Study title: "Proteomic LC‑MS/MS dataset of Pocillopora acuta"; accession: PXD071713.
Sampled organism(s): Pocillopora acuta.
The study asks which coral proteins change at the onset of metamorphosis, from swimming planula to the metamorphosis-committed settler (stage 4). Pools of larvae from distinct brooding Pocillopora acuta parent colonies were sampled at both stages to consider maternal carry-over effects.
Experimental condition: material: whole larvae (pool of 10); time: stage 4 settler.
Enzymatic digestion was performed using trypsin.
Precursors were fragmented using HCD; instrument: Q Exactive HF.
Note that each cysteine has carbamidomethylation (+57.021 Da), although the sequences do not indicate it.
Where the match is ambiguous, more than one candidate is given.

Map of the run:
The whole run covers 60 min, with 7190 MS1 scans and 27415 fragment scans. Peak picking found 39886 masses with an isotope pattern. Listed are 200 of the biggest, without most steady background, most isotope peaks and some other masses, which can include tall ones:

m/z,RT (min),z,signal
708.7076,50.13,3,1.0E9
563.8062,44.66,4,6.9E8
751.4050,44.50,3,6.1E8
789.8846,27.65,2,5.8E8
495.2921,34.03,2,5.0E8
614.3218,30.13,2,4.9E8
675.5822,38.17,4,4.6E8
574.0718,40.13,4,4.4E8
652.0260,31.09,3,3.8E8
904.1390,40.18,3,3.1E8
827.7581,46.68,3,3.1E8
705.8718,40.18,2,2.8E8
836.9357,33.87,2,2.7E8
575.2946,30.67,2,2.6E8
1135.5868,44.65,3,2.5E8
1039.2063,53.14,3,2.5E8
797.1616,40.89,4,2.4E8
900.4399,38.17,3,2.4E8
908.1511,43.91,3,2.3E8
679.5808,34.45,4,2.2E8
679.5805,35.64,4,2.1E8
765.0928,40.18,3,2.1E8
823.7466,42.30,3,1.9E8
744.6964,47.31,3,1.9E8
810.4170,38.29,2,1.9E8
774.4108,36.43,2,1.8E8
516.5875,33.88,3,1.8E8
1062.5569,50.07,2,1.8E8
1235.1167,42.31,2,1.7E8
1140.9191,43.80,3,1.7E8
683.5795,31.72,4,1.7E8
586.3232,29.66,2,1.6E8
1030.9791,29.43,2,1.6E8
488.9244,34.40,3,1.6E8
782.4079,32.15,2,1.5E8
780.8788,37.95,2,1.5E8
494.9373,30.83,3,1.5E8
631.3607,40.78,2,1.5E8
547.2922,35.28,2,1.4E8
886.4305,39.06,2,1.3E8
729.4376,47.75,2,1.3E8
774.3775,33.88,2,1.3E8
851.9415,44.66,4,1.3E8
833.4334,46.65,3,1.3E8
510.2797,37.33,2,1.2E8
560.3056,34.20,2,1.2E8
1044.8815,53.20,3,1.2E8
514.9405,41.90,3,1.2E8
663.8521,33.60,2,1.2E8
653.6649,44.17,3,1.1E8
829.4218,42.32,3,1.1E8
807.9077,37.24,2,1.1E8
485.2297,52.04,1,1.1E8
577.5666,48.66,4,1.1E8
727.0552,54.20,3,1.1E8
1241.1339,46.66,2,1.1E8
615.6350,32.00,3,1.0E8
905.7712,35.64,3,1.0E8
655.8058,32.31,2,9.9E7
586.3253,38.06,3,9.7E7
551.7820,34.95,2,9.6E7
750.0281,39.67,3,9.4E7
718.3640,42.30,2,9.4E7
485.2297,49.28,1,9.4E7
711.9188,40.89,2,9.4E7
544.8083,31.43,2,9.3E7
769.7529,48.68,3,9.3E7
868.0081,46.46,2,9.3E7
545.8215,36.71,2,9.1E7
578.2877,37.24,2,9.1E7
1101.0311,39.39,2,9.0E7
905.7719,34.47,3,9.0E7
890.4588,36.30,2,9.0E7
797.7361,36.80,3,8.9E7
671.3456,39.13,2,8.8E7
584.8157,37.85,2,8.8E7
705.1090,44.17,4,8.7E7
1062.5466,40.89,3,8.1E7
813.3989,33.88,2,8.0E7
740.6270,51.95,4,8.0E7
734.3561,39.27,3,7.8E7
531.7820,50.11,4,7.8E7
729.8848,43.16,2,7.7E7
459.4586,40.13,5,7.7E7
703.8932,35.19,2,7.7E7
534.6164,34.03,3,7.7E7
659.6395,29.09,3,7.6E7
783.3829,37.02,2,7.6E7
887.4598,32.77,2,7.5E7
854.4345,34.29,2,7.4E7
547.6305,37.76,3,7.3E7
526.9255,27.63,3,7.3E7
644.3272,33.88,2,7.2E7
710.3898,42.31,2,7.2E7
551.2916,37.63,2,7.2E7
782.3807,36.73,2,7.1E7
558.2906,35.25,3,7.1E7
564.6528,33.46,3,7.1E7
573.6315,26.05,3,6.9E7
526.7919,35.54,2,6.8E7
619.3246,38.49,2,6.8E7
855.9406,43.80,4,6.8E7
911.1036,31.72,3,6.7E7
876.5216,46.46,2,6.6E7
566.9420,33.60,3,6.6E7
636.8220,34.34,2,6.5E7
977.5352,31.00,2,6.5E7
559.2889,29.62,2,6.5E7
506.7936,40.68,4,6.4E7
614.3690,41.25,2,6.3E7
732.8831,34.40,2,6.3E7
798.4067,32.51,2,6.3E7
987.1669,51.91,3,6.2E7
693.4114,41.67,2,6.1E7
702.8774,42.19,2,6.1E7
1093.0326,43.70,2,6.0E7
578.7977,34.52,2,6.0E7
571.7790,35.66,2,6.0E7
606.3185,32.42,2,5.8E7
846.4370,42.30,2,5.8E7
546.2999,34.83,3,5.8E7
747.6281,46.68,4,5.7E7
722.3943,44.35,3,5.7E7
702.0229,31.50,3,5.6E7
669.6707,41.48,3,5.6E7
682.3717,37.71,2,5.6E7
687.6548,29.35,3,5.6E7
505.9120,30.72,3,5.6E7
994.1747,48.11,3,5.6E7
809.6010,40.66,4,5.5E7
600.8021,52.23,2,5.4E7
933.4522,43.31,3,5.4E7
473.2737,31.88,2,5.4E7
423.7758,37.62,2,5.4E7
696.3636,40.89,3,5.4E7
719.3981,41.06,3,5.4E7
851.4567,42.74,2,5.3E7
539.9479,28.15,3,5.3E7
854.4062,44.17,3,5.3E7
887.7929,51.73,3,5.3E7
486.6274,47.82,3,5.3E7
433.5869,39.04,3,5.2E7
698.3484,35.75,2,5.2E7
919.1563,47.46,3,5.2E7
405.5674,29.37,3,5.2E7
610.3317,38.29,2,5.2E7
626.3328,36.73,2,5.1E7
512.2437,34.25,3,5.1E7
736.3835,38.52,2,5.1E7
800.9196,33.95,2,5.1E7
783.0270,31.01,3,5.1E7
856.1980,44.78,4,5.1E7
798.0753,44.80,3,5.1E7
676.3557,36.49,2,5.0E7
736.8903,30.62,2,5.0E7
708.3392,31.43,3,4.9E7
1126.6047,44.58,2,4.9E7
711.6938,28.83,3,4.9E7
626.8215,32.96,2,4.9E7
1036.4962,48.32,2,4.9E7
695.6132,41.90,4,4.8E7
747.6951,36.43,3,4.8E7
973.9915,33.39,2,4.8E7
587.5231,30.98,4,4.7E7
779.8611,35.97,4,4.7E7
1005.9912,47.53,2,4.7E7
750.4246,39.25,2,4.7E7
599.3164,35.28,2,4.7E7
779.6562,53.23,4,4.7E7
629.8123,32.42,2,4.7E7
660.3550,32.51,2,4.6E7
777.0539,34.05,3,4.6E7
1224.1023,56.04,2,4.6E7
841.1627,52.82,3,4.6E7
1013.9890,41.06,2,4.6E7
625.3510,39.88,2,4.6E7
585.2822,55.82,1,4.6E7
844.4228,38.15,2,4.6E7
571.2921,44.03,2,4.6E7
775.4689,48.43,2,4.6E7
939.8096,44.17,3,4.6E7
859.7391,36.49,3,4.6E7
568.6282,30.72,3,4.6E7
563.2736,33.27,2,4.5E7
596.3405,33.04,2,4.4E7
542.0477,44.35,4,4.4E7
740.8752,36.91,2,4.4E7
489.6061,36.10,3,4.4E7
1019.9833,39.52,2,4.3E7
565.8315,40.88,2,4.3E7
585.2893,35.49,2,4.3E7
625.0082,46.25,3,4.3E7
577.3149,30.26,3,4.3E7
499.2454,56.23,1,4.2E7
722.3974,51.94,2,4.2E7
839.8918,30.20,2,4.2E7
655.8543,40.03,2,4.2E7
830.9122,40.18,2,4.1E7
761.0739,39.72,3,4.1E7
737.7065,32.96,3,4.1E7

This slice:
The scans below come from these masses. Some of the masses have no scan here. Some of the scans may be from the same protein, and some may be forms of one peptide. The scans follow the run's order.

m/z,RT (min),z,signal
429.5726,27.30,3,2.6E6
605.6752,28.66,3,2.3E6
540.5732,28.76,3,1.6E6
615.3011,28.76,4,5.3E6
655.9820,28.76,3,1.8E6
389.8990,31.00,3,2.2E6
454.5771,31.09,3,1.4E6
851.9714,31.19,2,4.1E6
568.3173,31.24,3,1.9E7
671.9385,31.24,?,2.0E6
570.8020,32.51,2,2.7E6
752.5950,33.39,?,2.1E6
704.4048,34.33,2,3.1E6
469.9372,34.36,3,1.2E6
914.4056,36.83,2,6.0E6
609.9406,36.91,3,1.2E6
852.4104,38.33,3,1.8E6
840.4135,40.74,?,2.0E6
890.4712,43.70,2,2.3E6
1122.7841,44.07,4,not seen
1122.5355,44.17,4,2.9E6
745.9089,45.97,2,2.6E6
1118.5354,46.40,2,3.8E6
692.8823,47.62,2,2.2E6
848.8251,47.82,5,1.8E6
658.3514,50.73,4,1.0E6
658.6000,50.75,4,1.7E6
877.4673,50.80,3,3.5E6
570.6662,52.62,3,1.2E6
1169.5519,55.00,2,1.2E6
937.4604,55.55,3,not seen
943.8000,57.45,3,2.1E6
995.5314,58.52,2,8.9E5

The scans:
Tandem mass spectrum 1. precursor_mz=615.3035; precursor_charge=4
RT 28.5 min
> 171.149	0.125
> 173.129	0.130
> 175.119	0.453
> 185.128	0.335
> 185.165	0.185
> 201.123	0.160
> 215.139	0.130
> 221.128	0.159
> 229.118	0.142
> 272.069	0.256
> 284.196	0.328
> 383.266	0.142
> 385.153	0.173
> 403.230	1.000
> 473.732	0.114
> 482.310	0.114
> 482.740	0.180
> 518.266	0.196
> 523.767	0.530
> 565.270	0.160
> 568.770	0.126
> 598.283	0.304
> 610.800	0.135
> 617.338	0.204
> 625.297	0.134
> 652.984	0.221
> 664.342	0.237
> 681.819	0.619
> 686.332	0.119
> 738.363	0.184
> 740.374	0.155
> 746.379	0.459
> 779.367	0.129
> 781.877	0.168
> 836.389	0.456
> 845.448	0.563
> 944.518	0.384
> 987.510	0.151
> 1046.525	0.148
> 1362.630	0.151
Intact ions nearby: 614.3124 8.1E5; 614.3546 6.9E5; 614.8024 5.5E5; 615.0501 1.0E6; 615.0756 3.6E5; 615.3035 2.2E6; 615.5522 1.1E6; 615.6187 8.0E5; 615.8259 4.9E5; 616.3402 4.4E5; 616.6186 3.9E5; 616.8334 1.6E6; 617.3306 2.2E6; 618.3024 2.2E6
Potential peptides:
- QCLVSLGHSLPEGDKGDVEFNR at M+1 - very strong
From: Alpha-actinin (PMEA_00022629, A0AAU9XEW0, Pocillopora meandrina)
Fragment assignments: 175.12 is y1+ | 272.07 is b2-NH3+ | 385.15 is b3-NH3+ | 565.27 is y4+ | 568.77 is y10++ | 610.80 is p-NH3++++ | 652.98 is y18+++ | 664.34 is y5+ | 681.82 is y12++ | 738.36 is y13++ | 740.37 is b7-H2O+ | 779.37 is y6+ | 781.88 is y14++ | 836.39 is y7+ | 1362.63 is y12+

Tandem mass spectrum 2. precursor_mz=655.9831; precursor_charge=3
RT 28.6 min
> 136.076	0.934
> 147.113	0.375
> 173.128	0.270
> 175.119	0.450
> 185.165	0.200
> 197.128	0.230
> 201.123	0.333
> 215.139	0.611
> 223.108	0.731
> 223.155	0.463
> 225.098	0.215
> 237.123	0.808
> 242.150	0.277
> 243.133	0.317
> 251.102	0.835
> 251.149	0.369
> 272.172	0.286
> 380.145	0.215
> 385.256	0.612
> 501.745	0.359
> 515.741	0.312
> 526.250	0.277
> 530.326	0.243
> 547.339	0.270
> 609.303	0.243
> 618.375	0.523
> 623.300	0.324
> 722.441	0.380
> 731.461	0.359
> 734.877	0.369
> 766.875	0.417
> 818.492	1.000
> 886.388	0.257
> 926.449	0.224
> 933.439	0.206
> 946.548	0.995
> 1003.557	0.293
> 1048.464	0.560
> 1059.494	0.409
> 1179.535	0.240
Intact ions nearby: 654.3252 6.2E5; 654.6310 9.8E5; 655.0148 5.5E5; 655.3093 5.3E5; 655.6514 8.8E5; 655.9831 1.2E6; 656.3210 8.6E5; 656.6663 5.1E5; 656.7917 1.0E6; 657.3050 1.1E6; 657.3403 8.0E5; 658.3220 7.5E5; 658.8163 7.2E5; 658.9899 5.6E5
Potential peptides:
- LENESLVSSAEDAYTHAK at M+2 - weak
From: mRNA (guanine-N(7))-methyltransferase (pdam_00002410, A0A3M6USU0, Pocillopora damicornis), if the peptide is right
Fragment assignments: 136.08 is imm Y | 147.11 is y1+ | 201.12 is y2-NH3+ | 215.14 is a2+ | 243.13 is b2+ | 1179.54 is y11+

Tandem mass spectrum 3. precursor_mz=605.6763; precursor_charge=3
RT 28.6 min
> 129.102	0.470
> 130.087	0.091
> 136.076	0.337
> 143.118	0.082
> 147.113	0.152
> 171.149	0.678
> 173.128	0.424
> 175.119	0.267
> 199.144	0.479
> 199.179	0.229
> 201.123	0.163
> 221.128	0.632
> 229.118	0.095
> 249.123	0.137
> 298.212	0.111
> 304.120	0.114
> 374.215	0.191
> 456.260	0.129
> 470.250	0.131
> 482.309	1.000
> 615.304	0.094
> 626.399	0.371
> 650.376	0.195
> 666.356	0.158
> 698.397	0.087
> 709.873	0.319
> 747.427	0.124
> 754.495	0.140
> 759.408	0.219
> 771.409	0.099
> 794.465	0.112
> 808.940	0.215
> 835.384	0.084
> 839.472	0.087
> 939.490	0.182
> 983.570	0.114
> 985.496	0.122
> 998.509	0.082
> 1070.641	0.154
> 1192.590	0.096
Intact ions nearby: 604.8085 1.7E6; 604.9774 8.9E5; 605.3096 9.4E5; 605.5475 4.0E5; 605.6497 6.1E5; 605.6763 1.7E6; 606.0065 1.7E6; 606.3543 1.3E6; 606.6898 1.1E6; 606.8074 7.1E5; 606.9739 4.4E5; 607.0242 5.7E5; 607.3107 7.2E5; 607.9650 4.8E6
Potential peptides:
- VVVVSSNFNDKPLIQR - very strong
From: BolA-like protein (PMEA_00024869, A0AAU9XMY7, Pocillopora meandrina)
Fragment assignments: 171.15 is a2+ | 175.12 is y1+ | 199.14 is b2+ | 298.21 is b3+ | 626.40 is y5+ | 666.36 is y11++ | 709.87 is y12++ | 754.50 is y6+ | 759.41 is y13++ | 808.94 is y14++ | 983.57 is y8+

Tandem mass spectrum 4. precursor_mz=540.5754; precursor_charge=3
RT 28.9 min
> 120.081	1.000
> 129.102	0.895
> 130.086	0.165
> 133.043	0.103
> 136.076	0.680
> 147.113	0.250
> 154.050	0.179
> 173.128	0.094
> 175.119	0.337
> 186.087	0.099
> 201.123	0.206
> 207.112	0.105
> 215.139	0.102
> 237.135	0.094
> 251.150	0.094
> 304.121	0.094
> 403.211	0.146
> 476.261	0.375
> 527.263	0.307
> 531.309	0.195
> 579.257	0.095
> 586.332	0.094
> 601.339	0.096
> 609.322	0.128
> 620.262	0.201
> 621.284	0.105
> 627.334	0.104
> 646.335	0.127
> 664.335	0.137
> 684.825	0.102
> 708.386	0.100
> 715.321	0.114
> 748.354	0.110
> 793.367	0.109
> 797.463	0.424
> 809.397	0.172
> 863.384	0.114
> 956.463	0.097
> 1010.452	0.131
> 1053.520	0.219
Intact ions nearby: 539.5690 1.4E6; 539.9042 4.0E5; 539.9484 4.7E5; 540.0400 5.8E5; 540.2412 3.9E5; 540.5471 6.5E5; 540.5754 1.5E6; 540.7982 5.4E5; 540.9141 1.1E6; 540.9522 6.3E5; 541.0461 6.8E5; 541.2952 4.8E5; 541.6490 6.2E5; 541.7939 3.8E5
Potential peptides:
- NSFNFFDKDENSR - very strong
From: Alpha-actinin (PMEA_00022629, A0AAU9XEW0, Pocillopora meandrina)
Fragment assignments: 120.08 is imm F | 175.12 is y1+ | 620.26 is y5+ | 748.35 is y6+ | 863.38 is y7+ | 1010.45 is y8+

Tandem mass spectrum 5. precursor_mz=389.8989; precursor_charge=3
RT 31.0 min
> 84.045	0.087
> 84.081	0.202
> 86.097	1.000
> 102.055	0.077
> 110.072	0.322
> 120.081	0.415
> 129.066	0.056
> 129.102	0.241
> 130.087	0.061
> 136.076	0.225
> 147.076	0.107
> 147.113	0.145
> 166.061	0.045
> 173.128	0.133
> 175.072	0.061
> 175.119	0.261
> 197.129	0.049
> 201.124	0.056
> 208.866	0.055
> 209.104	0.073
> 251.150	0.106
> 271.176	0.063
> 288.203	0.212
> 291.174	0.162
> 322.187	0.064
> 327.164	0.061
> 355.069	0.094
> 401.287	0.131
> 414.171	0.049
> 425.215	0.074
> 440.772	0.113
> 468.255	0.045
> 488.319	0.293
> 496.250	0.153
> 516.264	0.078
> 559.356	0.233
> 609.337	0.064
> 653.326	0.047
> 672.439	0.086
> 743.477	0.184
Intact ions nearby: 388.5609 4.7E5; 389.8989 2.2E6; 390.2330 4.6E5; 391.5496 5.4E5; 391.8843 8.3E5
Potential peptides:
- SSLHAIASILR - very strong
From: Mitochondrial 2-oxoglutarate/malate carrier protein (pdam_00006390, A0A3M6TQV4, Pocillopora damicornis)
Fragment assignments: 86.10 is imm L/I | 110.07 is imm H | 147.08 is a2+ | 173.13 is int SL-CO | 175.07 is b2+ | 175.12 is y1+ | 201.12 is int SL | 209.10 is int HA | 251.15 is int LH | 271.18 is y2-NH3+ | 288.20 is y2+ | 322.19 is int LHA | 401.29 is y3+ | 425.22 is b4+ | 440.77 is y8++ | 468.26 is a5+ | 488.32 is y4+ | 496.25 is b5+ | 559.36 is y5+ | 609.34 is b6+ | 672.44 is y6+ | 743.48 is y7+

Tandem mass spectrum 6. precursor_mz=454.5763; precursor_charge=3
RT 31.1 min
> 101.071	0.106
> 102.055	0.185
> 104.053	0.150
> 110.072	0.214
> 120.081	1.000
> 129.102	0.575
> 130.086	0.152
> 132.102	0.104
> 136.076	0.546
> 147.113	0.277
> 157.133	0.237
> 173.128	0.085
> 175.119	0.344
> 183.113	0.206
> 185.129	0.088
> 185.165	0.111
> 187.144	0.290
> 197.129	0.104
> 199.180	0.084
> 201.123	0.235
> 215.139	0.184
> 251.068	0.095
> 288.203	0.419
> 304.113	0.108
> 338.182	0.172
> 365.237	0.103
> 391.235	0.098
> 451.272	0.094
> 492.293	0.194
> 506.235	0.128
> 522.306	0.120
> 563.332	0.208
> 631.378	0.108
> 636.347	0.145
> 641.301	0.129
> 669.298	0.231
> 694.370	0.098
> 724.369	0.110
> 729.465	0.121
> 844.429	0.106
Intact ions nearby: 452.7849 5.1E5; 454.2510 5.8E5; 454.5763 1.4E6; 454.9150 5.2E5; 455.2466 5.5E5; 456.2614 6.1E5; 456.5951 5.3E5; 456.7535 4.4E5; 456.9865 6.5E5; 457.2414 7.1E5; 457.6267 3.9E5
Potential peptides:
- KYTSVFNALYR - very strong
From: Mitochondrial 2-oxoglutarate/malate carrier protein (pdam_00006390, A0A3M6TQV4, Pocillopora damicornis)
Fragment assignments: 120.08 is imm F | 136.08 is imm Y | 175.12 is y1+ | 338.18 is y2+ | 451.27 is y3+ | 522.31 is y4+ | 636.35 is y5+

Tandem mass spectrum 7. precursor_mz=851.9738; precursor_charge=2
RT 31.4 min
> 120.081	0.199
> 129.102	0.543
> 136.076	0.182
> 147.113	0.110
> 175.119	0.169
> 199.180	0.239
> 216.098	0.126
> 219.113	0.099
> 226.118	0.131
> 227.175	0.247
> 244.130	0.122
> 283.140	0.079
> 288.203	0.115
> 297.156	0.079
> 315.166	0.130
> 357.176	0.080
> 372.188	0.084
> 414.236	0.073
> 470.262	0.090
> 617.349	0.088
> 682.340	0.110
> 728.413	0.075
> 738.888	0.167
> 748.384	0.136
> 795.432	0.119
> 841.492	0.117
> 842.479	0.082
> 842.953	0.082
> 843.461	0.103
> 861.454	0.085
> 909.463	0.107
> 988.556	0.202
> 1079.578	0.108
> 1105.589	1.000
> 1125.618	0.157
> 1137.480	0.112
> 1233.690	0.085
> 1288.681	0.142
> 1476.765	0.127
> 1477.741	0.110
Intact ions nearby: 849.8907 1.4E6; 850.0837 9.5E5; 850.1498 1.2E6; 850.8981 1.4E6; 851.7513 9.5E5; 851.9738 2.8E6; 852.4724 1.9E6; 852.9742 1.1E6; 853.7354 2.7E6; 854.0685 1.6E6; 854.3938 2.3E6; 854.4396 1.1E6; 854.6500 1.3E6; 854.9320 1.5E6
Potential peptides:
- ILAGDKPFITTEELR - very strong
From: Alpha-actinin (PMEA_00022629, A0AAU9XEW0, Pocillopora meandrina)
Fragment assignments: 120.08 is imm F | 175.12 is y1+ | 199.18 is a2+ | 227.18 is b2+ | 244.13 is int DK | 288.20 is y2+ | 357.18 is int LAGD | 372.19 is int AGDK | 470.26 is b5+ | 617.35 is y10++ | 738.89 is y13++ | 748.38 is y6+ | 795.43 is y14++ | 842.48 is b8+ | 843.46 is p-NH3++ | 1105.59 is y9+ | 1233.69 is y10+ | 1476.77 is y13+
Likely also present: NTVVYHFLNAPVTAR [z=2] - 216.10 is b2+ | 315.17 is b3+ | 414.24 is b4+ | 841.49 is y8+ | 988.56 is y9+ | 1125.62 is y10+ | 1288.68 is y11+

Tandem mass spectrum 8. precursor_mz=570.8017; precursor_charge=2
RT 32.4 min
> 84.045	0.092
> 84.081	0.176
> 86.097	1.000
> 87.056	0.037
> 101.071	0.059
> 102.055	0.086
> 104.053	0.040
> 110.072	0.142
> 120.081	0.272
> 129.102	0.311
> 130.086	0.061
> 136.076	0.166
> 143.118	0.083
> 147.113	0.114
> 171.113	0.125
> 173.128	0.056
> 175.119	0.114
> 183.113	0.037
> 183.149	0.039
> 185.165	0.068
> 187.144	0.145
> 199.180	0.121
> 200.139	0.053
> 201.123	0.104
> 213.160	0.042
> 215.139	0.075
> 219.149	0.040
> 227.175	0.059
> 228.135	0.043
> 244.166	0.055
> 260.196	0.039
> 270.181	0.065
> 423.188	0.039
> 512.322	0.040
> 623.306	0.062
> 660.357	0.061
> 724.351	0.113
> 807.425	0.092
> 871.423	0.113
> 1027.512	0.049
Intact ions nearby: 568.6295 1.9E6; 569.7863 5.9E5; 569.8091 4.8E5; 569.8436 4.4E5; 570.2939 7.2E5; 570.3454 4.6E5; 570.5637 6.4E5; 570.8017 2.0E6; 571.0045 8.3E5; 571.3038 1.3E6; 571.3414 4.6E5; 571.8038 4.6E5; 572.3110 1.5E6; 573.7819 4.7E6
Potential peptides:
- LGVFTSLM[Oxidation]EK - very strong
From: Mitochondrial 2-oxoglutarate/malate carrier protein (pdam_00006390, A0A3M6TQV4, Pocillopora damicornis)
Fragment assignments: 84.05 is imm E-H2O | 84.08 is imm K-NH3 | 86.10 is imm L/I | 102.06 is imm E | 104.05 is imm M | 120.08 is imm F | 129.10 is y1-H2O+ | 130.09 is y1-NH3+ | 143.12 is a2+ | 147.11 is y1+ | 171.11 is b2+ | 173.13 is int SL-CO | 183.11 is int SL-H2O | 201.12 is int SL | 270.18 is b3+ | 423.19 is y3+ | 623.31 is y5+ | 660.36 is y6-CH4SO+ | 724.35 is y6+ | 807.43 is y7-CH4SO+ | 871.42 is y7+ | 1027.51 is y9+

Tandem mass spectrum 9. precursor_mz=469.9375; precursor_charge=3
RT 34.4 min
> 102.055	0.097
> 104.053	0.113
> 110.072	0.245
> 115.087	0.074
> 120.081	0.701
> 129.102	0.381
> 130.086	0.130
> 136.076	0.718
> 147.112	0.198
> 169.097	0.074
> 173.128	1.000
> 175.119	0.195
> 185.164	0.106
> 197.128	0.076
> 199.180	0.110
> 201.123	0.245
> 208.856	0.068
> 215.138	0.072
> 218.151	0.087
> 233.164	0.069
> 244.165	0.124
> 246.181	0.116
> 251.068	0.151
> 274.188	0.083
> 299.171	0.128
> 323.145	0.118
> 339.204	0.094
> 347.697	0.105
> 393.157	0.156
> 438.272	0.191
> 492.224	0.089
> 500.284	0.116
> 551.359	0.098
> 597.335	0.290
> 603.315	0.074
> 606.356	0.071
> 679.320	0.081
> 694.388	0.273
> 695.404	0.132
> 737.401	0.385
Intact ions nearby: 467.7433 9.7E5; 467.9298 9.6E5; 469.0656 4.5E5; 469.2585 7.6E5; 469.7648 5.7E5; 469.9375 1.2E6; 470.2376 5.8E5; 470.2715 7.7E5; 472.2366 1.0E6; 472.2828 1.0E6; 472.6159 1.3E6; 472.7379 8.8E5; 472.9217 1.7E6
Potential peptides:
- PAIGVIYPPPEVR - very strong
From: Splicing factor 3A subunit 1 (pdam_00006936, A0A3M6U9R5, Pocillopora damicornis)
Fragment assignments: 102.06 is imm E | 136.08 is imm Y | 169.10 is b2+ | 175.12 is y1+ | 274.19 is y2+ | 299.17 is y5++ | 339.20 is b4+ | 347.70 is y6++ | 438.27 is b5+ | 500.28 is y4+ | 551.36 is b6+ | 597.34 is y5+ | 694.39 is y6+

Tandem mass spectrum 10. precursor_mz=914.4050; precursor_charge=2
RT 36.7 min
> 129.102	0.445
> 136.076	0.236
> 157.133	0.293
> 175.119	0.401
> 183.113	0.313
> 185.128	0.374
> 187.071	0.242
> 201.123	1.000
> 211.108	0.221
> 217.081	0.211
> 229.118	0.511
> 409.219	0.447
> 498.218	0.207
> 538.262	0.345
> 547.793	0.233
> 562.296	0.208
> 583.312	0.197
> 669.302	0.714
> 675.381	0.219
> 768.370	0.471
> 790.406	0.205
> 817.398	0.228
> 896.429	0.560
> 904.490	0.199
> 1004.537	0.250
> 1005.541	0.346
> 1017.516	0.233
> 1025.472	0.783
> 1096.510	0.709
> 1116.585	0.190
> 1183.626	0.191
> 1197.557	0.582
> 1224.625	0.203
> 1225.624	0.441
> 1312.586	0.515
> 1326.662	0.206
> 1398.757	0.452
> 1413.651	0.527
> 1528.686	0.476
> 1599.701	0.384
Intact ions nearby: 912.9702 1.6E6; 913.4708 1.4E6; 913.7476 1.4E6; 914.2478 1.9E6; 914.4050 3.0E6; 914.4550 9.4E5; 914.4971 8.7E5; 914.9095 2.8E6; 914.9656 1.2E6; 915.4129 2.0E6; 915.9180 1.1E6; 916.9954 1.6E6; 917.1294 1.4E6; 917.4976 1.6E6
Potential peptides:
- EVADTDTAEQVMESFR - very strong
From: Alpha-actinin (PMEA_00022629, A0AAU9XEW0, Pocillopora meandrina)
Fragment assignments: 175.12 is y1+ | 187.07 is int AD | 201.12 is a2+ | 211.11 is b2-H2O+ | 217.08 is int DT | 229.12 is b2+ | 409.22 is y3+ | 498.22 is b5-H2O+ | 538.26 is y4+ | 669.30 is y5+ | 768.37 is y6+ | 896.43 is y7+ | 1025.47 is y8+ | 1096.51 is y9+ | 1197.56 is y10+ | 1312.59 is y11+ | 1599.70 is y14+

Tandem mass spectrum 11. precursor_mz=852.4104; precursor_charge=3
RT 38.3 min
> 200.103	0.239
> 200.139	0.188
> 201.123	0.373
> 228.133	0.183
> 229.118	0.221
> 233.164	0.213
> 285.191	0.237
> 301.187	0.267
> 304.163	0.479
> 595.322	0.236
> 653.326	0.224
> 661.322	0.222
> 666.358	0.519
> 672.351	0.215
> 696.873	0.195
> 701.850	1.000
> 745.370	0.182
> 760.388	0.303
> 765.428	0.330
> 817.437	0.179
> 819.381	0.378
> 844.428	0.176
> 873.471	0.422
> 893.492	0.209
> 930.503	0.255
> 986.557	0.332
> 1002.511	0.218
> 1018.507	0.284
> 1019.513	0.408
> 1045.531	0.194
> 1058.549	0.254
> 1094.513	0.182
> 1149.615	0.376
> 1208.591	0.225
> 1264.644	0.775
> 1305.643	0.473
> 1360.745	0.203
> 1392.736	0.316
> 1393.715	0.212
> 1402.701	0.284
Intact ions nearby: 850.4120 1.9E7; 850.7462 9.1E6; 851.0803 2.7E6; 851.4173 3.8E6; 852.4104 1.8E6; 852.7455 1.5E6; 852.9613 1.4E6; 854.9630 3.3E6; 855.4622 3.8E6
Potential peptides:
- VFPNSNPFVTDEDEAQVASVAYR - strong
From: Eukaryotic translation initiation factor 3 subunit D (pdam_00008984, A0A3M6T603, Pocillopora damicornis)
Fragment assignments: 595.32 is y5+ | 666.36 is y6+ | 765.43 is y7+ | 819.38 is y22+++ | 893.49 is y8+ | 1002.51 is b9+ | 1208.59 is y11+

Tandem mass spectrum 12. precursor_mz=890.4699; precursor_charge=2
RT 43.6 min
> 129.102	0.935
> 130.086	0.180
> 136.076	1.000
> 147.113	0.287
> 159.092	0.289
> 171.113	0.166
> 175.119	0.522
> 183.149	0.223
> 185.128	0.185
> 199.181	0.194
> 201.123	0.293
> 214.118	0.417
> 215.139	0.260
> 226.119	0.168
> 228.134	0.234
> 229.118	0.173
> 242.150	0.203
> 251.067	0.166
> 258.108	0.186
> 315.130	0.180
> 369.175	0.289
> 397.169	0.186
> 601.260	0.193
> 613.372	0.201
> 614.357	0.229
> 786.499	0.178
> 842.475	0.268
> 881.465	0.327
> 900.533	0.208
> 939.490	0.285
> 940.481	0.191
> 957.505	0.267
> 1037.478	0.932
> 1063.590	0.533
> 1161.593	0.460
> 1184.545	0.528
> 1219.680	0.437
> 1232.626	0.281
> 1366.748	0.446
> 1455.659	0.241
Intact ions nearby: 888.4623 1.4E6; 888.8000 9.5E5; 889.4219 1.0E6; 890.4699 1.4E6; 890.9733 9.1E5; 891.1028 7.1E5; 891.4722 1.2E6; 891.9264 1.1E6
Potential peptides:
- QEGVFGVYNGLSAGLLR - very strong
From: Mitochondrial 2-oxoglutarate/malate carrier protein (pdam_00006390, A0A3M6TQV4, Pocillopora damicornis)
Fragment assignments: 136.08 is imm Y | 175.12 is y1+ | 242.15 is int AGL | 258.11 is b2+ | 315.13 is b3+ | 397.17 is b4-NH3+ | 601.26 is b6-NH3+ | 881.47 is p-H2O++ | 900.53 is y9+ | 1063.59 is y10+ | 1219.68 is y12+ | 1366.75 is y13+

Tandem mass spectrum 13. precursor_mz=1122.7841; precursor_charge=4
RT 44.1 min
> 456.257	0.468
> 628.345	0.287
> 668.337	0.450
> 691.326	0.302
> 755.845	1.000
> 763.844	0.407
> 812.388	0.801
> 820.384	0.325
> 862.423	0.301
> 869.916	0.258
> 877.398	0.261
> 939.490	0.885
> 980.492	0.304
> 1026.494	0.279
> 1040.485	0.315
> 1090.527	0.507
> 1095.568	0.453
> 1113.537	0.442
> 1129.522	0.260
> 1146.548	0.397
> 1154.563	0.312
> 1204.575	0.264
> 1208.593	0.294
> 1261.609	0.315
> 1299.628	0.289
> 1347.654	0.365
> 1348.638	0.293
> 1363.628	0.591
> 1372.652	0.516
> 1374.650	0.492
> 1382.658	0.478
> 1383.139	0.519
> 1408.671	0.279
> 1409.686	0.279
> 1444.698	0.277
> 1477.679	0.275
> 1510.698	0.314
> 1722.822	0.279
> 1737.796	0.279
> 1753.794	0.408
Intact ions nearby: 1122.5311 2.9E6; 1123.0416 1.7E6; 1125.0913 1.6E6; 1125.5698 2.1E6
Potential peptides:
- DVTSHKPQMDELELVNQDVQEALIFENPHTEYTM[Oxidation]EALR at M+2 - moderate
- DVTSHKPQMDELELVNQDVQ[Deamidated]EALIFENPHTEYTM[Oxidation]EALR at M+1 - very weak
From: Alpha-actinin (PMEA_00022629, A0AAU9XEW0, Pocillopora meandrina), if the peptide is right
Fragment assignments, taking the likeliest candidate: 668.34 is b6+ | 691.33 is b12++ | 755.85 is b13++ | 812.39 is b14++ | 877.40 is y14++ | 1040.49 is b18++ | 1090.53 is y18++ | 1129.52 is y9+ | 1154.56 is y19++ | 1261.61 is y21++ | 1299.63 is y11-CH4SO+ | 1363.63 is y11+ | 1382.66 is y23++ | 1477.68 is y12+ | 1510.70 is b13+ | 1722.82 is b15+ | 1753.79 is y14+

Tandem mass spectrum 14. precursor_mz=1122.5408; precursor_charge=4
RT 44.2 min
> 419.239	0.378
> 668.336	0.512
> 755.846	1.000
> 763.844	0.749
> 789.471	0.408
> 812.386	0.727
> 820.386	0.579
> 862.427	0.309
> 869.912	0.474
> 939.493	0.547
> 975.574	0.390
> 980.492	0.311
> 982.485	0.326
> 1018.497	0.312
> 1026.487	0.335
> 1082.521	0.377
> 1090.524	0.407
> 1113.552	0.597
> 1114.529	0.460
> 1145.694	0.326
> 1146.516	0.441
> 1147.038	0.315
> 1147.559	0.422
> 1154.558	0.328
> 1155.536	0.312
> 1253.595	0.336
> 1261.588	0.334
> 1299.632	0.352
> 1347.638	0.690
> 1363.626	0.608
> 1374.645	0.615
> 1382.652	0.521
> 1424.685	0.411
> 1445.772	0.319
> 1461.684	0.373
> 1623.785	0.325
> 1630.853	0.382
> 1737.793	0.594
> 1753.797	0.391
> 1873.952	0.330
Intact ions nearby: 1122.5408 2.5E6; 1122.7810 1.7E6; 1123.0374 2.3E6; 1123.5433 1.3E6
Potential peptides:
- DVTSHKPQM[Oxidation]DELELVNQDVQEALIFENPHTEYTMEALR at M+1 - moderate
From: Alpha-actinin (PMEA_00022629, A0AAU9XEW0, Pocillopora meandrina), if the peptide is right
Fragment assignments: 668.34 is b6+ | 763.84 is b13++ | 820.39 is b14++ | 869.91 is b15++ | 982.49 is y16++ | 1082.52 is y18++ | 1253.60 is y21++ | 1347.64 is y11+ | 1374.65 is y23++ | 1424.69 is y36+++ | 1461.68 is y12+ | 1737.79 is y14+

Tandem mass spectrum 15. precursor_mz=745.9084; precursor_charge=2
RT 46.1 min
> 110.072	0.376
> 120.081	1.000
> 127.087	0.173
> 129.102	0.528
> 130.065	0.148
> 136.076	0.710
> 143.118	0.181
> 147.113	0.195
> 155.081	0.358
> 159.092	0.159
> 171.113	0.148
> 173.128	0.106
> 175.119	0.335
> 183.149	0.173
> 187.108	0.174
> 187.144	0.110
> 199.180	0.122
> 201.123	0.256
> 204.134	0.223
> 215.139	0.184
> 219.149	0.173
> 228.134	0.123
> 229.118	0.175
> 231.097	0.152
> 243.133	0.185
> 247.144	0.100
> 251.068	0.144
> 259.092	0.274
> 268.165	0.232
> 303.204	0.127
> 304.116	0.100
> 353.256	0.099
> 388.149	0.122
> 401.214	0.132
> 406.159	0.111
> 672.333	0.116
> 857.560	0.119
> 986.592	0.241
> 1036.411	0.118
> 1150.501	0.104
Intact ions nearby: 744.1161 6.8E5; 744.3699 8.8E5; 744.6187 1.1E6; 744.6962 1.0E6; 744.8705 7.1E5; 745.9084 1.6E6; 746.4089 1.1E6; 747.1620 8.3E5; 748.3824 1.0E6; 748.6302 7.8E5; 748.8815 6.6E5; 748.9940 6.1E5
Potential peptides:
- EEFVELSQLLVGK - very strong
From: Eukaryotic translation initiation factor 3 30 kDa subunit (PMEA_00010078, A0AAU9VLP7, Pocillopora meandrina)
Fragment assignments: 120.08 is imm F | 129.10 is y1-H2O+ | 147.11 is y1+ | 187.11 is y2-NH3+ | 204.13 is y2+ | 231.10 is a2+ | 259.09 is b2+ | 303.20 is y3+ | 388.15 is b3-H2O+ | 406.16 is b3+ | 857.56 is y8+ | 986.59 is y9+

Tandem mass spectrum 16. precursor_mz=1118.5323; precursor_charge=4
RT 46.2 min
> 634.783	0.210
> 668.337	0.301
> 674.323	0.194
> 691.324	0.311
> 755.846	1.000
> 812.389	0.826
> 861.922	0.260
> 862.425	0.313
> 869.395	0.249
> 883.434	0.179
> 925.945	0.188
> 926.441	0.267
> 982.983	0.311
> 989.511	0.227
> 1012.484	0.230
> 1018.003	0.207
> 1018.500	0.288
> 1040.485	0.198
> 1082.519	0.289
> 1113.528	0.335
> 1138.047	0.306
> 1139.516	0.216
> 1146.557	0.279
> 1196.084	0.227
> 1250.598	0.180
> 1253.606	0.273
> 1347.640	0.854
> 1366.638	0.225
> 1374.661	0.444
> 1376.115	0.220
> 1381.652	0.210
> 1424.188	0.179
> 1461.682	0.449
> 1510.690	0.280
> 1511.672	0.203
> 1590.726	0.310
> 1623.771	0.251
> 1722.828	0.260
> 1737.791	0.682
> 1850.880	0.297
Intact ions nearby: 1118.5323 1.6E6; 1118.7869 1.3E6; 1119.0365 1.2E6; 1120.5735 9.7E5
Potential peptides:
- DVTSHKPQMDELELVNQDVQEALIFENPHTEYTMEALR at M+1 - very strong
From: Alpha-actinin (PMEA_00022629, A0AAU9XEW0, Pocillopora meandrina)
Fragment assignments: 634.78 is b11++ | 668.34 is b6+ | 674.32 is y11++ | 691.32 is b12++ | 755.85 is b13++ | 812.39 is b14++ | 861.92 is b15++ | 862.43 is b15++ iso1 | 869.40 is y14++ | 883.43 is y7+ | 925.95 is y15++ | 926.44 is y15++ iso1 | 982.98 is b17++ | 1012.48 is y8+ | 1018.00 is y17++ | 1018.50 is y17++ iso1 | 1040.49 is b18++ | 1082.52 is y18++ | 1113.53 is y9+ | 1138.05 is y19-NH3++ | 1139.52 is b10+ | 1146.56 is y19++ | 1196.08 is y20++ | 1250.60 is y10+ | 1253.61 is y21++ | 1347.64 is y11+ | 1374.66 is y23++ | 1381.65 is b12+ | 1424.19 is y24++ | 1461.68 is y12+ | 1510.69 is b13+ | 1590.73 is y13+ | 1623.77 is b14+ | 1722.83 is b15+ | 1737.79 is y14+ | 1850.88 is y15+

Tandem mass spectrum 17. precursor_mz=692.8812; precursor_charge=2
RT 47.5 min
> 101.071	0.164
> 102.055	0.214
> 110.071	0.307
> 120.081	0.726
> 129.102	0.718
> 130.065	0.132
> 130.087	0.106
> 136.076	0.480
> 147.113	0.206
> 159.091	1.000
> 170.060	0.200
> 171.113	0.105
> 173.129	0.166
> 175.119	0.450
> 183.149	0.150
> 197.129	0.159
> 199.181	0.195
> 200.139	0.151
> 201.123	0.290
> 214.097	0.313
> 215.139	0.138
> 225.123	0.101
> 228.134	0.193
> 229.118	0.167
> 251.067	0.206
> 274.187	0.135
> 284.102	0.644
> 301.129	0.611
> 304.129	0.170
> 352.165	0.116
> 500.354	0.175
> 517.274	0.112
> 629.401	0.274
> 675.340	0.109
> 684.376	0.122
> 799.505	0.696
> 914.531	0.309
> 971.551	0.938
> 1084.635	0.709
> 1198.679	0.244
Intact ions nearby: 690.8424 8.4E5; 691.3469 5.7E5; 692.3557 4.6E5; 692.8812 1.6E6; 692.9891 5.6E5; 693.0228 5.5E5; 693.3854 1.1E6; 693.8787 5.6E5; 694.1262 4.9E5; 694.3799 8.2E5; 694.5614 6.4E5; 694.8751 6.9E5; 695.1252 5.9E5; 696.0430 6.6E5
Potential peptides:
- WNLGDGIELIVR - very strong
From: Eukaryotic translation initiation factor 3 subunit D (pdam_00008984, A0A3M6T603, Pocillopora damicornis)
Fragment assignments: 102.06 is imm E | 159.09 is imm W | 171.11 is int LG | 175.12 is y1+ | 200.14 is int NL-CO | 228.13 is int NL | 274.19 is y2+ | 284.10 is b2-NH3+ | 301.13 is b2+ | 500.35 is y4+ | 629.40 is y5+ | 684.38 is p-NH3++ | 799.51 is y7+ | 914.53 is y8+ | 971.55 is y9+ | 1084.64 is y10+ | 1198.68 is y11+

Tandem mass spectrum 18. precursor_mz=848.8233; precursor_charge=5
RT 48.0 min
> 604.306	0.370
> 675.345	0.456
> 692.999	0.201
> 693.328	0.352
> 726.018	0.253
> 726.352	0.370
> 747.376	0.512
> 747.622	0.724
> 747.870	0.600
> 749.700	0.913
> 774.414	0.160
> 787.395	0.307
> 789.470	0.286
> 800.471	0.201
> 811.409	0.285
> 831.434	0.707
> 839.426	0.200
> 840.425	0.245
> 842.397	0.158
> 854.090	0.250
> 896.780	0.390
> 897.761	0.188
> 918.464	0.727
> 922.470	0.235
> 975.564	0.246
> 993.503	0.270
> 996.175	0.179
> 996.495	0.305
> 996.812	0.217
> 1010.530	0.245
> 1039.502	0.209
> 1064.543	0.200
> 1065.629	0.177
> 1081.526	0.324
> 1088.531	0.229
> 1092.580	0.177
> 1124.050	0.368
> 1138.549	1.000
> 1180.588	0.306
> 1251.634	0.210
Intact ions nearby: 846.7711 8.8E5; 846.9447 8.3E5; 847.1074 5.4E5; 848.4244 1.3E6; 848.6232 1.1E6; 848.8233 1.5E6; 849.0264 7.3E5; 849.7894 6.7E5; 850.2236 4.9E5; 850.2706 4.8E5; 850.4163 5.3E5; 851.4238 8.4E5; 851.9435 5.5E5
Potential peptides:
- HEAFESDLAAHQDRVEQIVAIAQELNALGYSGVASVNER at M+3 - weak
- HEAFESDLAAHQDRVEQIVAIAQELN[Deamidated]ALGYSGVASVNER at M+2 - very weak
- HEAFESDLAAHQDRVEQIVAIAQ[Deamidated]ELNALGYSGVASVNER at M+2 - very weak
From: Alpha-actinin (PMEA_00022629, A0AAU9XEW0, Pocillopora meandrina)
Fragment assignments, taking the likeliest candidate: 604.31 is y5+ | 675.35 is y6+ | 693.00 is b18+++ | 693.33 is b18+++ iso1 | 726.02 is b19+++ | 726.35 is b19+++ iso1 | 749.70 is b20+++ | 774.41 is y7+ | 787.40 is b21+++ | 831.43 is y8+ | 896.78 is b24+++ | 918.46 is y9+ | 996.18 is b27+++ | 1010.53 is y28+++ | 1081.53 is y10+ | 1088.53 is b19++ | 1124.05 is b20++ | 1138.55 is y11+ | 1180.59 is b21++ | 1251.63 is y12+

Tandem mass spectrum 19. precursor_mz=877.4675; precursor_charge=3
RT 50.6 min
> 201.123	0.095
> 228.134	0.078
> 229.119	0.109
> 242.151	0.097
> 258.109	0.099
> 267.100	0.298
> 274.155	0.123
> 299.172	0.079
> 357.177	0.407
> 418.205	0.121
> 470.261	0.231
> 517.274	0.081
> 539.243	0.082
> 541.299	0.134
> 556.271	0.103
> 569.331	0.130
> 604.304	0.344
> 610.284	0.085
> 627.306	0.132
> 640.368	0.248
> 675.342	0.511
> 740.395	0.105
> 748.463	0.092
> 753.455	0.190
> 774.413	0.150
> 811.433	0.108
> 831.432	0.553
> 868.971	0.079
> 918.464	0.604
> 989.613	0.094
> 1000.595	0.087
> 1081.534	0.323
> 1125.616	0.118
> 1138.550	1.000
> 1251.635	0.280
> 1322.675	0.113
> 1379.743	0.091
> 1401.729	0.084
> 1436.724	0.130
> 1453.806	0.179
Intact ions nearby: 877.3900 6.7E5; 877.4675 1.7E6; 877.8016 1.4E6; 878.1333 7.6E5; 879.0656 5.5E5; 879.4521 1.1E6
Potential peptides:
- VEQIVAIAQELNALGYSGVASVNER - very strong
From: Alpha-actinin (PMEA_00022629, A0AAU9XEW0, Pocillopora meandrina)
Fragment assignments: 201.12 is a2+ | 228.13 is int LN | 229.12 is b2+ | 242.15 is int QI | 258.11 is int EQ | 299.17 is int LNA | 357.18 is b3+ | 418.21 is y3+ | 470.26 is b4+ | 517.27 is y4+ | 569.33 is b5+ | 604.30 is y5+ | 640.37 is b6+ | 675.34 is y6+ | 753.46 is b7+ | 774.41 is y7+ | 831.43 is y8+ | 918.46 is y9+ | 1081.53 is y10+ | 1138.55 is y11+ | 1251.64 is y12+ | 1322.68 is y13+ | 1379.74 is b13+ | 1436.72 is y14+

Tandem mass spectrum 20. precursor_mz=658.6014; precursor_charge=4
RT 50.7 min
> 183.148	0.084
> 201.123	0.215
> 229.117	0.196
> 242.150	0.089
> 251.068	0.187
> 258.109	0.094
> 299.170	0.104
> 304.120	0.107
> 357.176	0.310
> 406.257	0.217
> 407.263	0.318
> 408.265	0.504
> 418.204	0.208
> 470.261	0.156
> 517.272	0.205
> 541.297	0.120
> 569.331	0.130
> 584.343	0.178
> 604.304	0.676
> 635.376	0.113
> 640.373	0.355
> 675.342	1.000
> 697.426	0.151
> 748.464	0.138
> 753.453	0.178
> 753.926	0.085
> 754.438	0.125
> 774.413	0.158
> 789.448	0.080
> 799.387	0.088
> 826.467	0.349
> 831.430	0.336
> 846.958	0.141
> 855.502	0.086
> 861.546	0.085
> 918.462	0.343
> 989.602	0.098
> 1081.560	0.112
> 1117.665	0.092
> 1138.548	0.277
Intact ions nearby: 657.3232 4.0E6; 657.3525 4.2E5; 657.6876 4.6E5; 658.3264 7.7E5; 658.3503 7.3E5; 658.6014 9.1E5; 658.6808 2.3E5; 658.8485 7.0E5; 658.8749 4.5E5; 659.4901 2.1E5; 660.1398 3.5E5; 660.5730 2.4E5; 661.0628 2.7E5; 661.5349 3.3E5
Potential peptides:
- VEQIVAIAQELNALGYSGVASVNER at M+1 - strong
- VEQIVAIAQELN[Deamidated]ALGYSGVASVNER - very weak
From: Alpha-actinin (PMEA_00022629, A0AAU9XEW0, Pocillopora meandrina)
Fragment assignments, taking the likeliest candidate: 201.12 is a2+ | 229.12 is b2+ | 242.15 is int QI | 258.11 is int EQ | 299.17 is int LNA | 357.18 is b3+ | 418.20 is y3+ | 470.26 is b4+ | 517.27 is y4+ | 569.33 is b5+ | 604.30 is y5+ | 640.37 is b6+ | 675.34 is y6+ | 753.45 is b7+ | 774.41 is y7+ | 831.43 is y8+ | 918.46 is y9+ | 1138.55 is y11+

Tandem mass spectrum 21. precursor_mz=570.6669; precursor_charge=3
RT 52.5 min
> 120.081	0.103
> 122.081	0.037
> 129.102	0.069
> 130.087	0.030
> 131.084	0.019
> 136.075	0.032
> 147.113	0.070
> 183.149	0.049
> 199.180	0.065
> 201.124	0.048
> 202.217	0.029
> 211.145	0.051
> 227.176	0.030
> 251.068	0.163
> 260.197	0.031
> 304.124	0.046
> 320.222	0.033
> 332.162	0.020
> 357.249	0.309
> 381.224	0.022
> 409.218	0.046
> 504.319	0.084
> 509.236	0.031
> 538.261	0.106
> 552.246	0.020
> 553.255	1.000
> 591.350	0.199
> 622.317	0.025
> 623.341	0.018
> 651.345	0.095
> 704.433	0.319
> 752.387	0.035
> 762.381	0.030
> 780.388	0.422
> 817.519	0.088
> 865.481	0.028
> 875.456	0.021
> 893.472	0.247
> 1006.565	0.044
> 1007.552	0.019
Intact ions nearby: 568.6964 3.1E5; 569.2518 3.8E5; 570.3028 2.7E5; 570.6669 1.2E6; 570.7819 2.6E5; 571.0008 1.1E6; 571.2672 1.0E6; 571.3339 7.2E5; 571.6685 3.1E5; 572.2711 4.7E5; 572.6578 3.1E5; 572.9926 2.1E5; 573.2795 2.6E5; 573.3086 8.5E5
Potential peptides:
- SALHELEIILSFPLK - very strong
From: Acyl-CoA dehydrogenase family member 10 (pdam_00017335, A0A3M6UIN2, Pocillopora damicornis)
Fragment assignments: 120.08 is imm F | 129.10 is y1-H2O+ | 130.09 is y1-NH3+ | 131.08 is a2+ | 147.11 is y1+ | 183.15 is int PL-CO | 199.18 is int II-CO | 201.12 is int LS | 211.15 is int PL | 227.18 is int II | 260.20 is y2+ | 332.16 is int SFP | 357.25 is y3+ | 381.22 is a4+ | 409.22 is b4+ | 504.32 is y4+ | 509.24 is int HELE | 538.26 is b5+ | 591.35 is y5+ | 651.35 is b6+ | 704.43 is y6+ | 762.38 is b7-H2O+ | 780.39 is b7+ | 817.52 is y7+ | 865.48 is a8+ | 875.46 is b8-H2O+ | 893.47 is b8+ | 1006.57 is b9+

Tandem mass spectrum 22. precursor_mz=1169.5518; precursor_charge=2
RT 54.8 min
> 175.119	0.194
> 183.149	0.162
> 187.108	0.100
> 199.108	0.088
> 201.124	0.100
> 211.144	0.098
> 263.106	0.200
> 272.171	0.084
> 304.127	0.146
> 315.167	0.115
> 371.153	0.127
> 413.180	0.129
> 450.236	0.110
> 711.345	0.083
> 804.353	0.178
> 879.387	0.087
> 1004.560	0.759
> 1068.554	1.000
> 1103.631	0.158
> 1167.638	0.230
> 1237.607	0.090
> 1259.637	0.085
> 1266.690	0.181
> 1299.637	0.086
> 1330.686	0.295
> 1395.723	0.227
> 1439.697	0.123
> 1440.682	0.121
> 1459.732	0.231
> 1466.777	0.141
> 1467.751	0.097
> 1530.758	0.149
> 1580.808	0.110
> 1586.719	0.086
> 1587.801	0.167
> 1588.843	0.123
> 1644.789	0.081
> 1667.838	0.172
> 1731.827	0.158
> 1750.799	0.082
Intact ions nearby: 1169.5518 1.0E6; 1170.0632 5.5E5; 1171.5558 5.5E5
Potential peptides:
- LSNYESNAEYVPFLEM[Oxidation]LFR - very strong
From: Eukaryotic translation initiation factor 3 30 kDa subunit (PMEA_00010078, A0AAU9VLP7, Pocillopora meandrina)
Fragment assignments: 175.12 is y1+ | 201.12 is b2+ | 315.17 is b3+ | 711.35 is y5+ | 879.39 is b8+ | 1004.56 is y8-CH4SO+ | 1068.55 is y8+ | 1103.63 is y9-CH4SO+ | 1167.64 is y9+ | 1266.69 is y10-CH4SO+ | 1330.69 is y10+ | 1395.72 is y11-CH4SO+ | 1459.73 is y11+ | 1466.78 is y12-CH4SO+ | 1530.76 is y12+ | 1580.81 is y13-CH4SO+ | 1644.79 is y13+ | 1667.84 is y14-CH4SO+ | 1731.83 is y14+

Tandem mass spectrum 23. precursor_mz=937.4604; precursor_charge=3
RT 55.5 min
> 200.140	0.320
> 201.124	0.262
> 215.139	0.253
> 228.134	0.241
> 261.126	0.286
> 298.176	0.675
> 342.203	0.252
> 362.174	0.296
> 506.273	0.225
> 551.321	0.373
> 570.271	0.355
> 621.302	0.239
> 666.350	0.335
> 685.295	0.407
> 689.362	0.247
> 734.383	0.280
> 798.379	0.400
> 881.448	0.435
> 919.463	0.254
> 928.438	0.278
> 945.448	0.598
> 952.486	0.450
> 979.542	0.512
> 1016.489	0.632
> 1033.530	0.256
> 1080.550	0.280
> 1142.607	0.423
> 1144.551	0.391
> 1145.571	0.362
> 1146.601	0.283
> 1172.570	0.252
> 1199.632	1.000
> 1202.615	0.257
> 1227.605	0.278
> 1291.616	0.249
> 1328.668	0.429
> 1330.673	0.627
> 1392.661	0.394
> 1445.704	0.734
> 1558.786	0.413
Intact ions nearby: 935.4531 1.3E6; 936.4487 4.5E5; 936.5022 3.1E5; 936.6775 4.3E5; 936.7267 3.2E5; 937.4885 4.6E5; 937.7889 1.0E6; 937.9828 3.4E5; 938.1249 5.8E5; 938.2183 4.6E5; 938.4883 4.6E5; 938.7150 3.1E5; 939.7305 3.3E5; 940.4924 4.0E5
Potential peptides:
- LM[Oxidation]TIVDPNNTGFVTFQAFLDFM[Oxidation]TR - strong
From: Alpha-actinin (PMEA_00022629, A0AAU9XEW0, Pocillopora meandrina)
Fragment assignments: 261.13 is b2+ | 298.18 is b3-CH4SO+ | 362.17 is b3+ | 506.27 is y4-CH4SO+ | 570.27 is y4+ | 621.30 is y5-CH4SO+ | 685.30 is y5+ | 689.36 is b6+ | 734.38 is y6-CH4SO+ | 798.38 is y6+ | 881.45 is y7-CH4SO+ | 928.44 is y7-NH3+ | 945.45 is y7+ | 952.49 is y8-CH4SO+ | 1016.49 is y8+ | 1080.55 is y9-CH4SO+ | 1144.55 is y9+ | 1172.57 is b11+ | 1291.62 is y10+ | 1328.67 is y11-CH4SO+ | 1392.66 is y11+

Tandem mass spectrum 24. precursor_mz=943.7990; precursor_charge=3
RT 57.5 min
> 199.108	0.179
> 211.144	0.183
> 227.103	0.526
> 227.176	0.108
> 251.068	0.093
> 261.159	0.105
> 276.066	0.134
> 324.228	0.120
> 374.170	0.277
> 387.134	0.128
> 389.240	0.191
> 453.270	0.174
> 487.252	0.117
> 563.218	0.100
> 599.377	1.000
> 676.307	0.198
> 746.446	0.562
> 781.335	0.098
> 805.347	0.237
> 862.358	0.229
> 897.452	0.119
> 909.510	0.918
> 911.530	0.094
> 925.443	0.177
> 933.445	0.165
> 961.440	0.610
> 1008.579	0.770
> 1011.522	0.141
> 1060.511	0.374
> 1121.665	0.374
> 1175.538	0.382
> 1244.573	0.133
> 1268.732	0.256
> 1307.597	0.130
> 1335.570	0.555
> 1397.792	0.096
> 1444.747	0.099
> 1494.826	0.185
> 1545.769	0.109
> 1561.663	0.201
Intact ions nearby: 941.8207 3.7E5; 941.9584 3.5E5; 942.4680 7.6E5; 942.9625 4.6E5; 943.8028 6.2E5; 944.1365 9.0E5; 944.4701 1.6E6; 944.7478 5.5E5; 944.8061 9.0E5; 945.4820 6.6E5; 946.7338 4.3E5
Potential peptides:
- YDFHLEGVVDCPEFLVYFPLLEK - very strong
From: mRNA (guanine-N(7))-methyltransferase (pdam_00002410, A0A3M6USU0, Pocillopora damicornis)
Fragment assignments: 199.11 is int PE-CO | 211.14 is int PL | 227.10 is int PE | 227.18 is int LL | 261.16 is int FL | 276.07 is int DC | 324.23 is int PLL | 374.17 is int PEF | 387.13 is int CPE | 389.24 is y3+ | 453.27 is int PLLE | 487.25 is int PEFL | 599.38 is y5+ | 676.31 is b5+ | 746.45 is y6+ | 781.34 is b13++ | 805.35 is b6+ | 909.51 is y7+ | 933.45 is a8+ | 961.44 is b8+ | 1008.58 is y8+ | 1060.51 is b9+ | 1121.67 is y9+ | 1175.54 is b10+ | 1268.73 is y10+ | 1335.57 is b11+ | 1494.83 is y12+ | 1561.66 is b13+

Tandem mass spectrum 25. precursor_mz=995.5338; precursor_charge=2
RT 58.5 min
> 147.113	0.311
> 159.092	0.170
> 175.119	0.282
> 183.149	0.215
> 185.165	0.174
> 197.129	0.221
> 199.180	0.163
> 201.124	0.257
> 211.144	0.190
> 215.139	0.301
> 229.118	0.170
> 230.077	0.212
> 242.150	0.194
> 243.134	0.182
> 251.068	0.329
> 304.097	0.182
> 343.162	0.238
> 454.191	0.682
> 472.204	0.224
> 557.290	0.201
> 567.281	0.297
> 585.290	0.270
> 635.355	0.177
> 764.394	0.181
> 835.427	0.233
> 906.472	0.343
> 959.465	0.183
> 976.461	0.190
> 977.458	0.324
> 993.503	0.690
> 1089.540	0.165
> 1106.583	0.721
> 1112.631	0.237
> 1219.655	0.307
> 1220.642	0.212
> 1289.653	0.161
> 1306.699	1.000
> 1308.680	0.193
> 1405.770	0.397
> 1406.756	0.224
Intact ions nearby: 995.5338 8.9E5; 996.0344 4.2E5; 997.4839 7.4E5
Potential peptides:
- ELGGDLVSILSAAENNFIK - strong
From: Macrophage mannose receptor 1-like (pdam_00010591, A0A3M6TWE4, Pocillopora damicornis)
Fragment assignments: 147.11 is y1+ | 201.12 is int SI | 215.14 is a2+ | 229.12 is int DL | 230.08 is int GGD | 243.13 is b2+ | 343.16 is int LGGD | 454.19 is b5-H2O+ | 472.20 is b5+ | 557.29 is a6+ | 567.28 is b6-H2O+ | 585.29 is b6+ | 635.36 is y5+ | 764.39 is y6+ | 835.43 is y7+ | 906.47 is y8+ | 993.50 is y9+ | 1106.58 is y10+ | 1219.66 is y11+ | 1306.70 is y12+ | 1405.77 is y13+

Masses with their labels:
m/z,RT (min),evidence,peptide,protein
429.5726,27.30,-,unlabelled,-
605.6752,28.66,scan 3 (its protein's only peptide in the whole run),VVVVSSNFNDKPLIQR,BolA-like protein (A0AAU9XMY7) (rests on one peptide)
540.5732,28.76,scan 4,NSFNFFDKDENSR,Alpha-actinin (A0AAU9XEW0)
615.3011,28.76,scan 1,QCLVSLGHSLPEGDKGDVEFNR at M+1,Alpha-actinin (A0AAU9XEW0)
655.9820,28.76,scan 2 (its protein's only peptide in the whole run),LENESLVSSAEDAYTHAK at M+2 (only a guess),"mRNA (guanine-N(7))-methyltransferase (A0A3M6USU0), if the peptide is right (rests on one peptide)"
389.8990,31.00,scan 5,SSLHAIASILR,Mitochondrial 2-oxoglutarate/malate carrier protein (A0A3M6TQV4)
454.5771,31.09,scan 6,KYTSVFNALYR,Mitochondrial 2-oxoglutarate/malate carrier protein (A0A3M6TQV4)
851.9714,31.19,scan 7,ILAGDKPFITTEELR,Alpha-actinin (A0AAU9XEW0)
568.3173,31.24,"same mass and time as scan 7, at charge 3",ILAGDKPFITTEELR,Alpha-actinin (A0AAU9XEW0)
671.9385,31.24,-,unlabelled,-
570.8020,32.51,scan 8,LGVFTSLM[Oxidation]EK,Mitochondrial 2-oxoglutarate/malate carrier protein (A0A3M6TQV4)
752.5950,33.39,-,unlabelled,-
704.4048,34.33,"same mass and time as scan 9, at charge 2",PAIGVIYPPPEVR,Splicing factor 3A subunit 1 (A0A3M6U9R5)
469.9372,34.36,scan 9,PAIGVIYPPPEVR,Splicing factor 3A subunit 1 (A0A3M6U9R5)
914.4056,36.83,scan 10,EVADTDTAEQVMESFR,Alpha-actinin (A0AAU9XEW0)
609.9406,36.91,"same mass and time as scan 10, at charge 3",EVADTDTAEQVMESFR,Alpha-actinin (A0AAU9XEW0)
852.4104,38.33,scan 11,VFPNSNPFVTDEDEAQVASVAYR,Eukaryotic translation initiation factor 3 subunit D (A0A3M6T603)
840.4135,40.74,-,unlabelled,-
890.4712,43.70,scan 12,QEGVFGVYNGLSAGLLR,Mitochondrial 2-oxoglutarate/malate carrier protein (A0A3M6TQV4)
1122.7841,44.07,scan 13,DVTSHKPQMDELELVNQDVQEALIFENPHTEYTM[Oxidation]EALR at M+2 (uncertain),"Alpha-actinin (A0AAU9XEW0), if the peptide is right"
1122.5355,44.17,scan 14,DVTSHKPQM[Oxidation]DELELVNQDVQEALIFENPHTEYTMEALR at M+1 (uncertain),"Alpha-actinin (A0AAU9XEW0), if the peptide is right"
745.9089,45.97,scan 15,EEFVELSQLLVGK,Eukaryotic translation initiation factor 3 30 kDa subunit (A0AAU9VLP7)
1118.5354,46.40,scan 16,DVTSHKPQMDELELVNQDVQEALIFENPHTEYTMEALR at M+1,Alpha-actinin (A0AAU9XEW0)
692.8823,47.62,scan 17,WNLGDGIELIVR,Eukaryotic translation initiation factor 3 subunit D (A0A3M6T603)
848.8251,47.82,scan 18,HEAFESDLAAHQDRVEQIVAIAQELNALGYSGVASVNER at M+3 (uncertain),Alpha-actinin (A0AAU9XEW0)
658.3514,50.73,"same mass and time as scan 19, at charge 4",VEQIVAIAQELNALGYSGVASVNER,Alpha-actinin (A0AAU9XEW0)
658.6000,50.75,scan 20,VEQIVAIAQELNALGYSGVASVNER at M+1,Alpha-actinin (A0AAU9XEW0)
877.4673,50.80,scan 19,VEQIVAIAQELNALGYSGVASVNER,Alpha-actinin (A0AAU9XEW0)
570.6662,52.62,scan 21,SALHELEIILSFPLK,Acyl-CoA dehydrogenase family member 10 (A0A3M6UIN2)
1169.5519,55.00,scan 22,LSNYESNAEYVPFLEM[Oxidation]LFR,Eukaryotic translation initiation factor 3 30 kDa subunit (A0AAU9VLP7)
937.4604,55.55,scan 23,LM[Oxidation]TIVDPNNTGFVTFQAFLDFM[Oxidation]TR,Alpha-actinin (A0AAU9XEW0)
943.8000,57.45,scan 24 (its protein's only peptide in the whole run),YDFHLEGVVDCPEFLVYFPLLEK,mRNA (guanine-N(7))-methyltransferase (A0A3M6USU0) (rests on one peptide)
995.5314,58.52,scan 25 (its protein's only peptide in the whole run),ELGGDLVSILSAAENNFIK,Macrophage mannose receptor 1-like (A0A3M6TWE4) (rests on one peptide)

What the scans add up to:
- Scans 1, 4, 7, 10, 16, 18, 19, 20 and 23: 8 peptides of Alpha-actinin (PMEA_00022629, A0AAU9XEW0, Pocillopora meandrina). These scans cover residues 434-472, 667-704, 743-755 and 763-839 of its 882 residues. Scans 13 and 14 may belong here too.
- Scans 5, 6, 8 and 12: 4 peptides of Mitochondrial 2-oxoglutarate/malate carrier protein (pdam_00006390, A0A3M6TQV4, Pocillopora damicornis). These scans cover residues 53-80, 89-98 and 135-145 of its 294 residues.
- Scans 11 and 17: 2 peptides of Eukaryotic translation initiation factor 3 subunit D (pdam_00008984, A0A3M6T603, Pocillopora damicornis). These scans cover residues 338-360 and 364-375 of its 551 residues.
- Scans 15 and 22: 2 peptides of Eukaryotic translation initiation factor 3 30 kDa subunit (PMEA_00010078, A0AAU9VLP7, Pocillopora meandrina). These scans cover residues 142-173 of its 245 residues.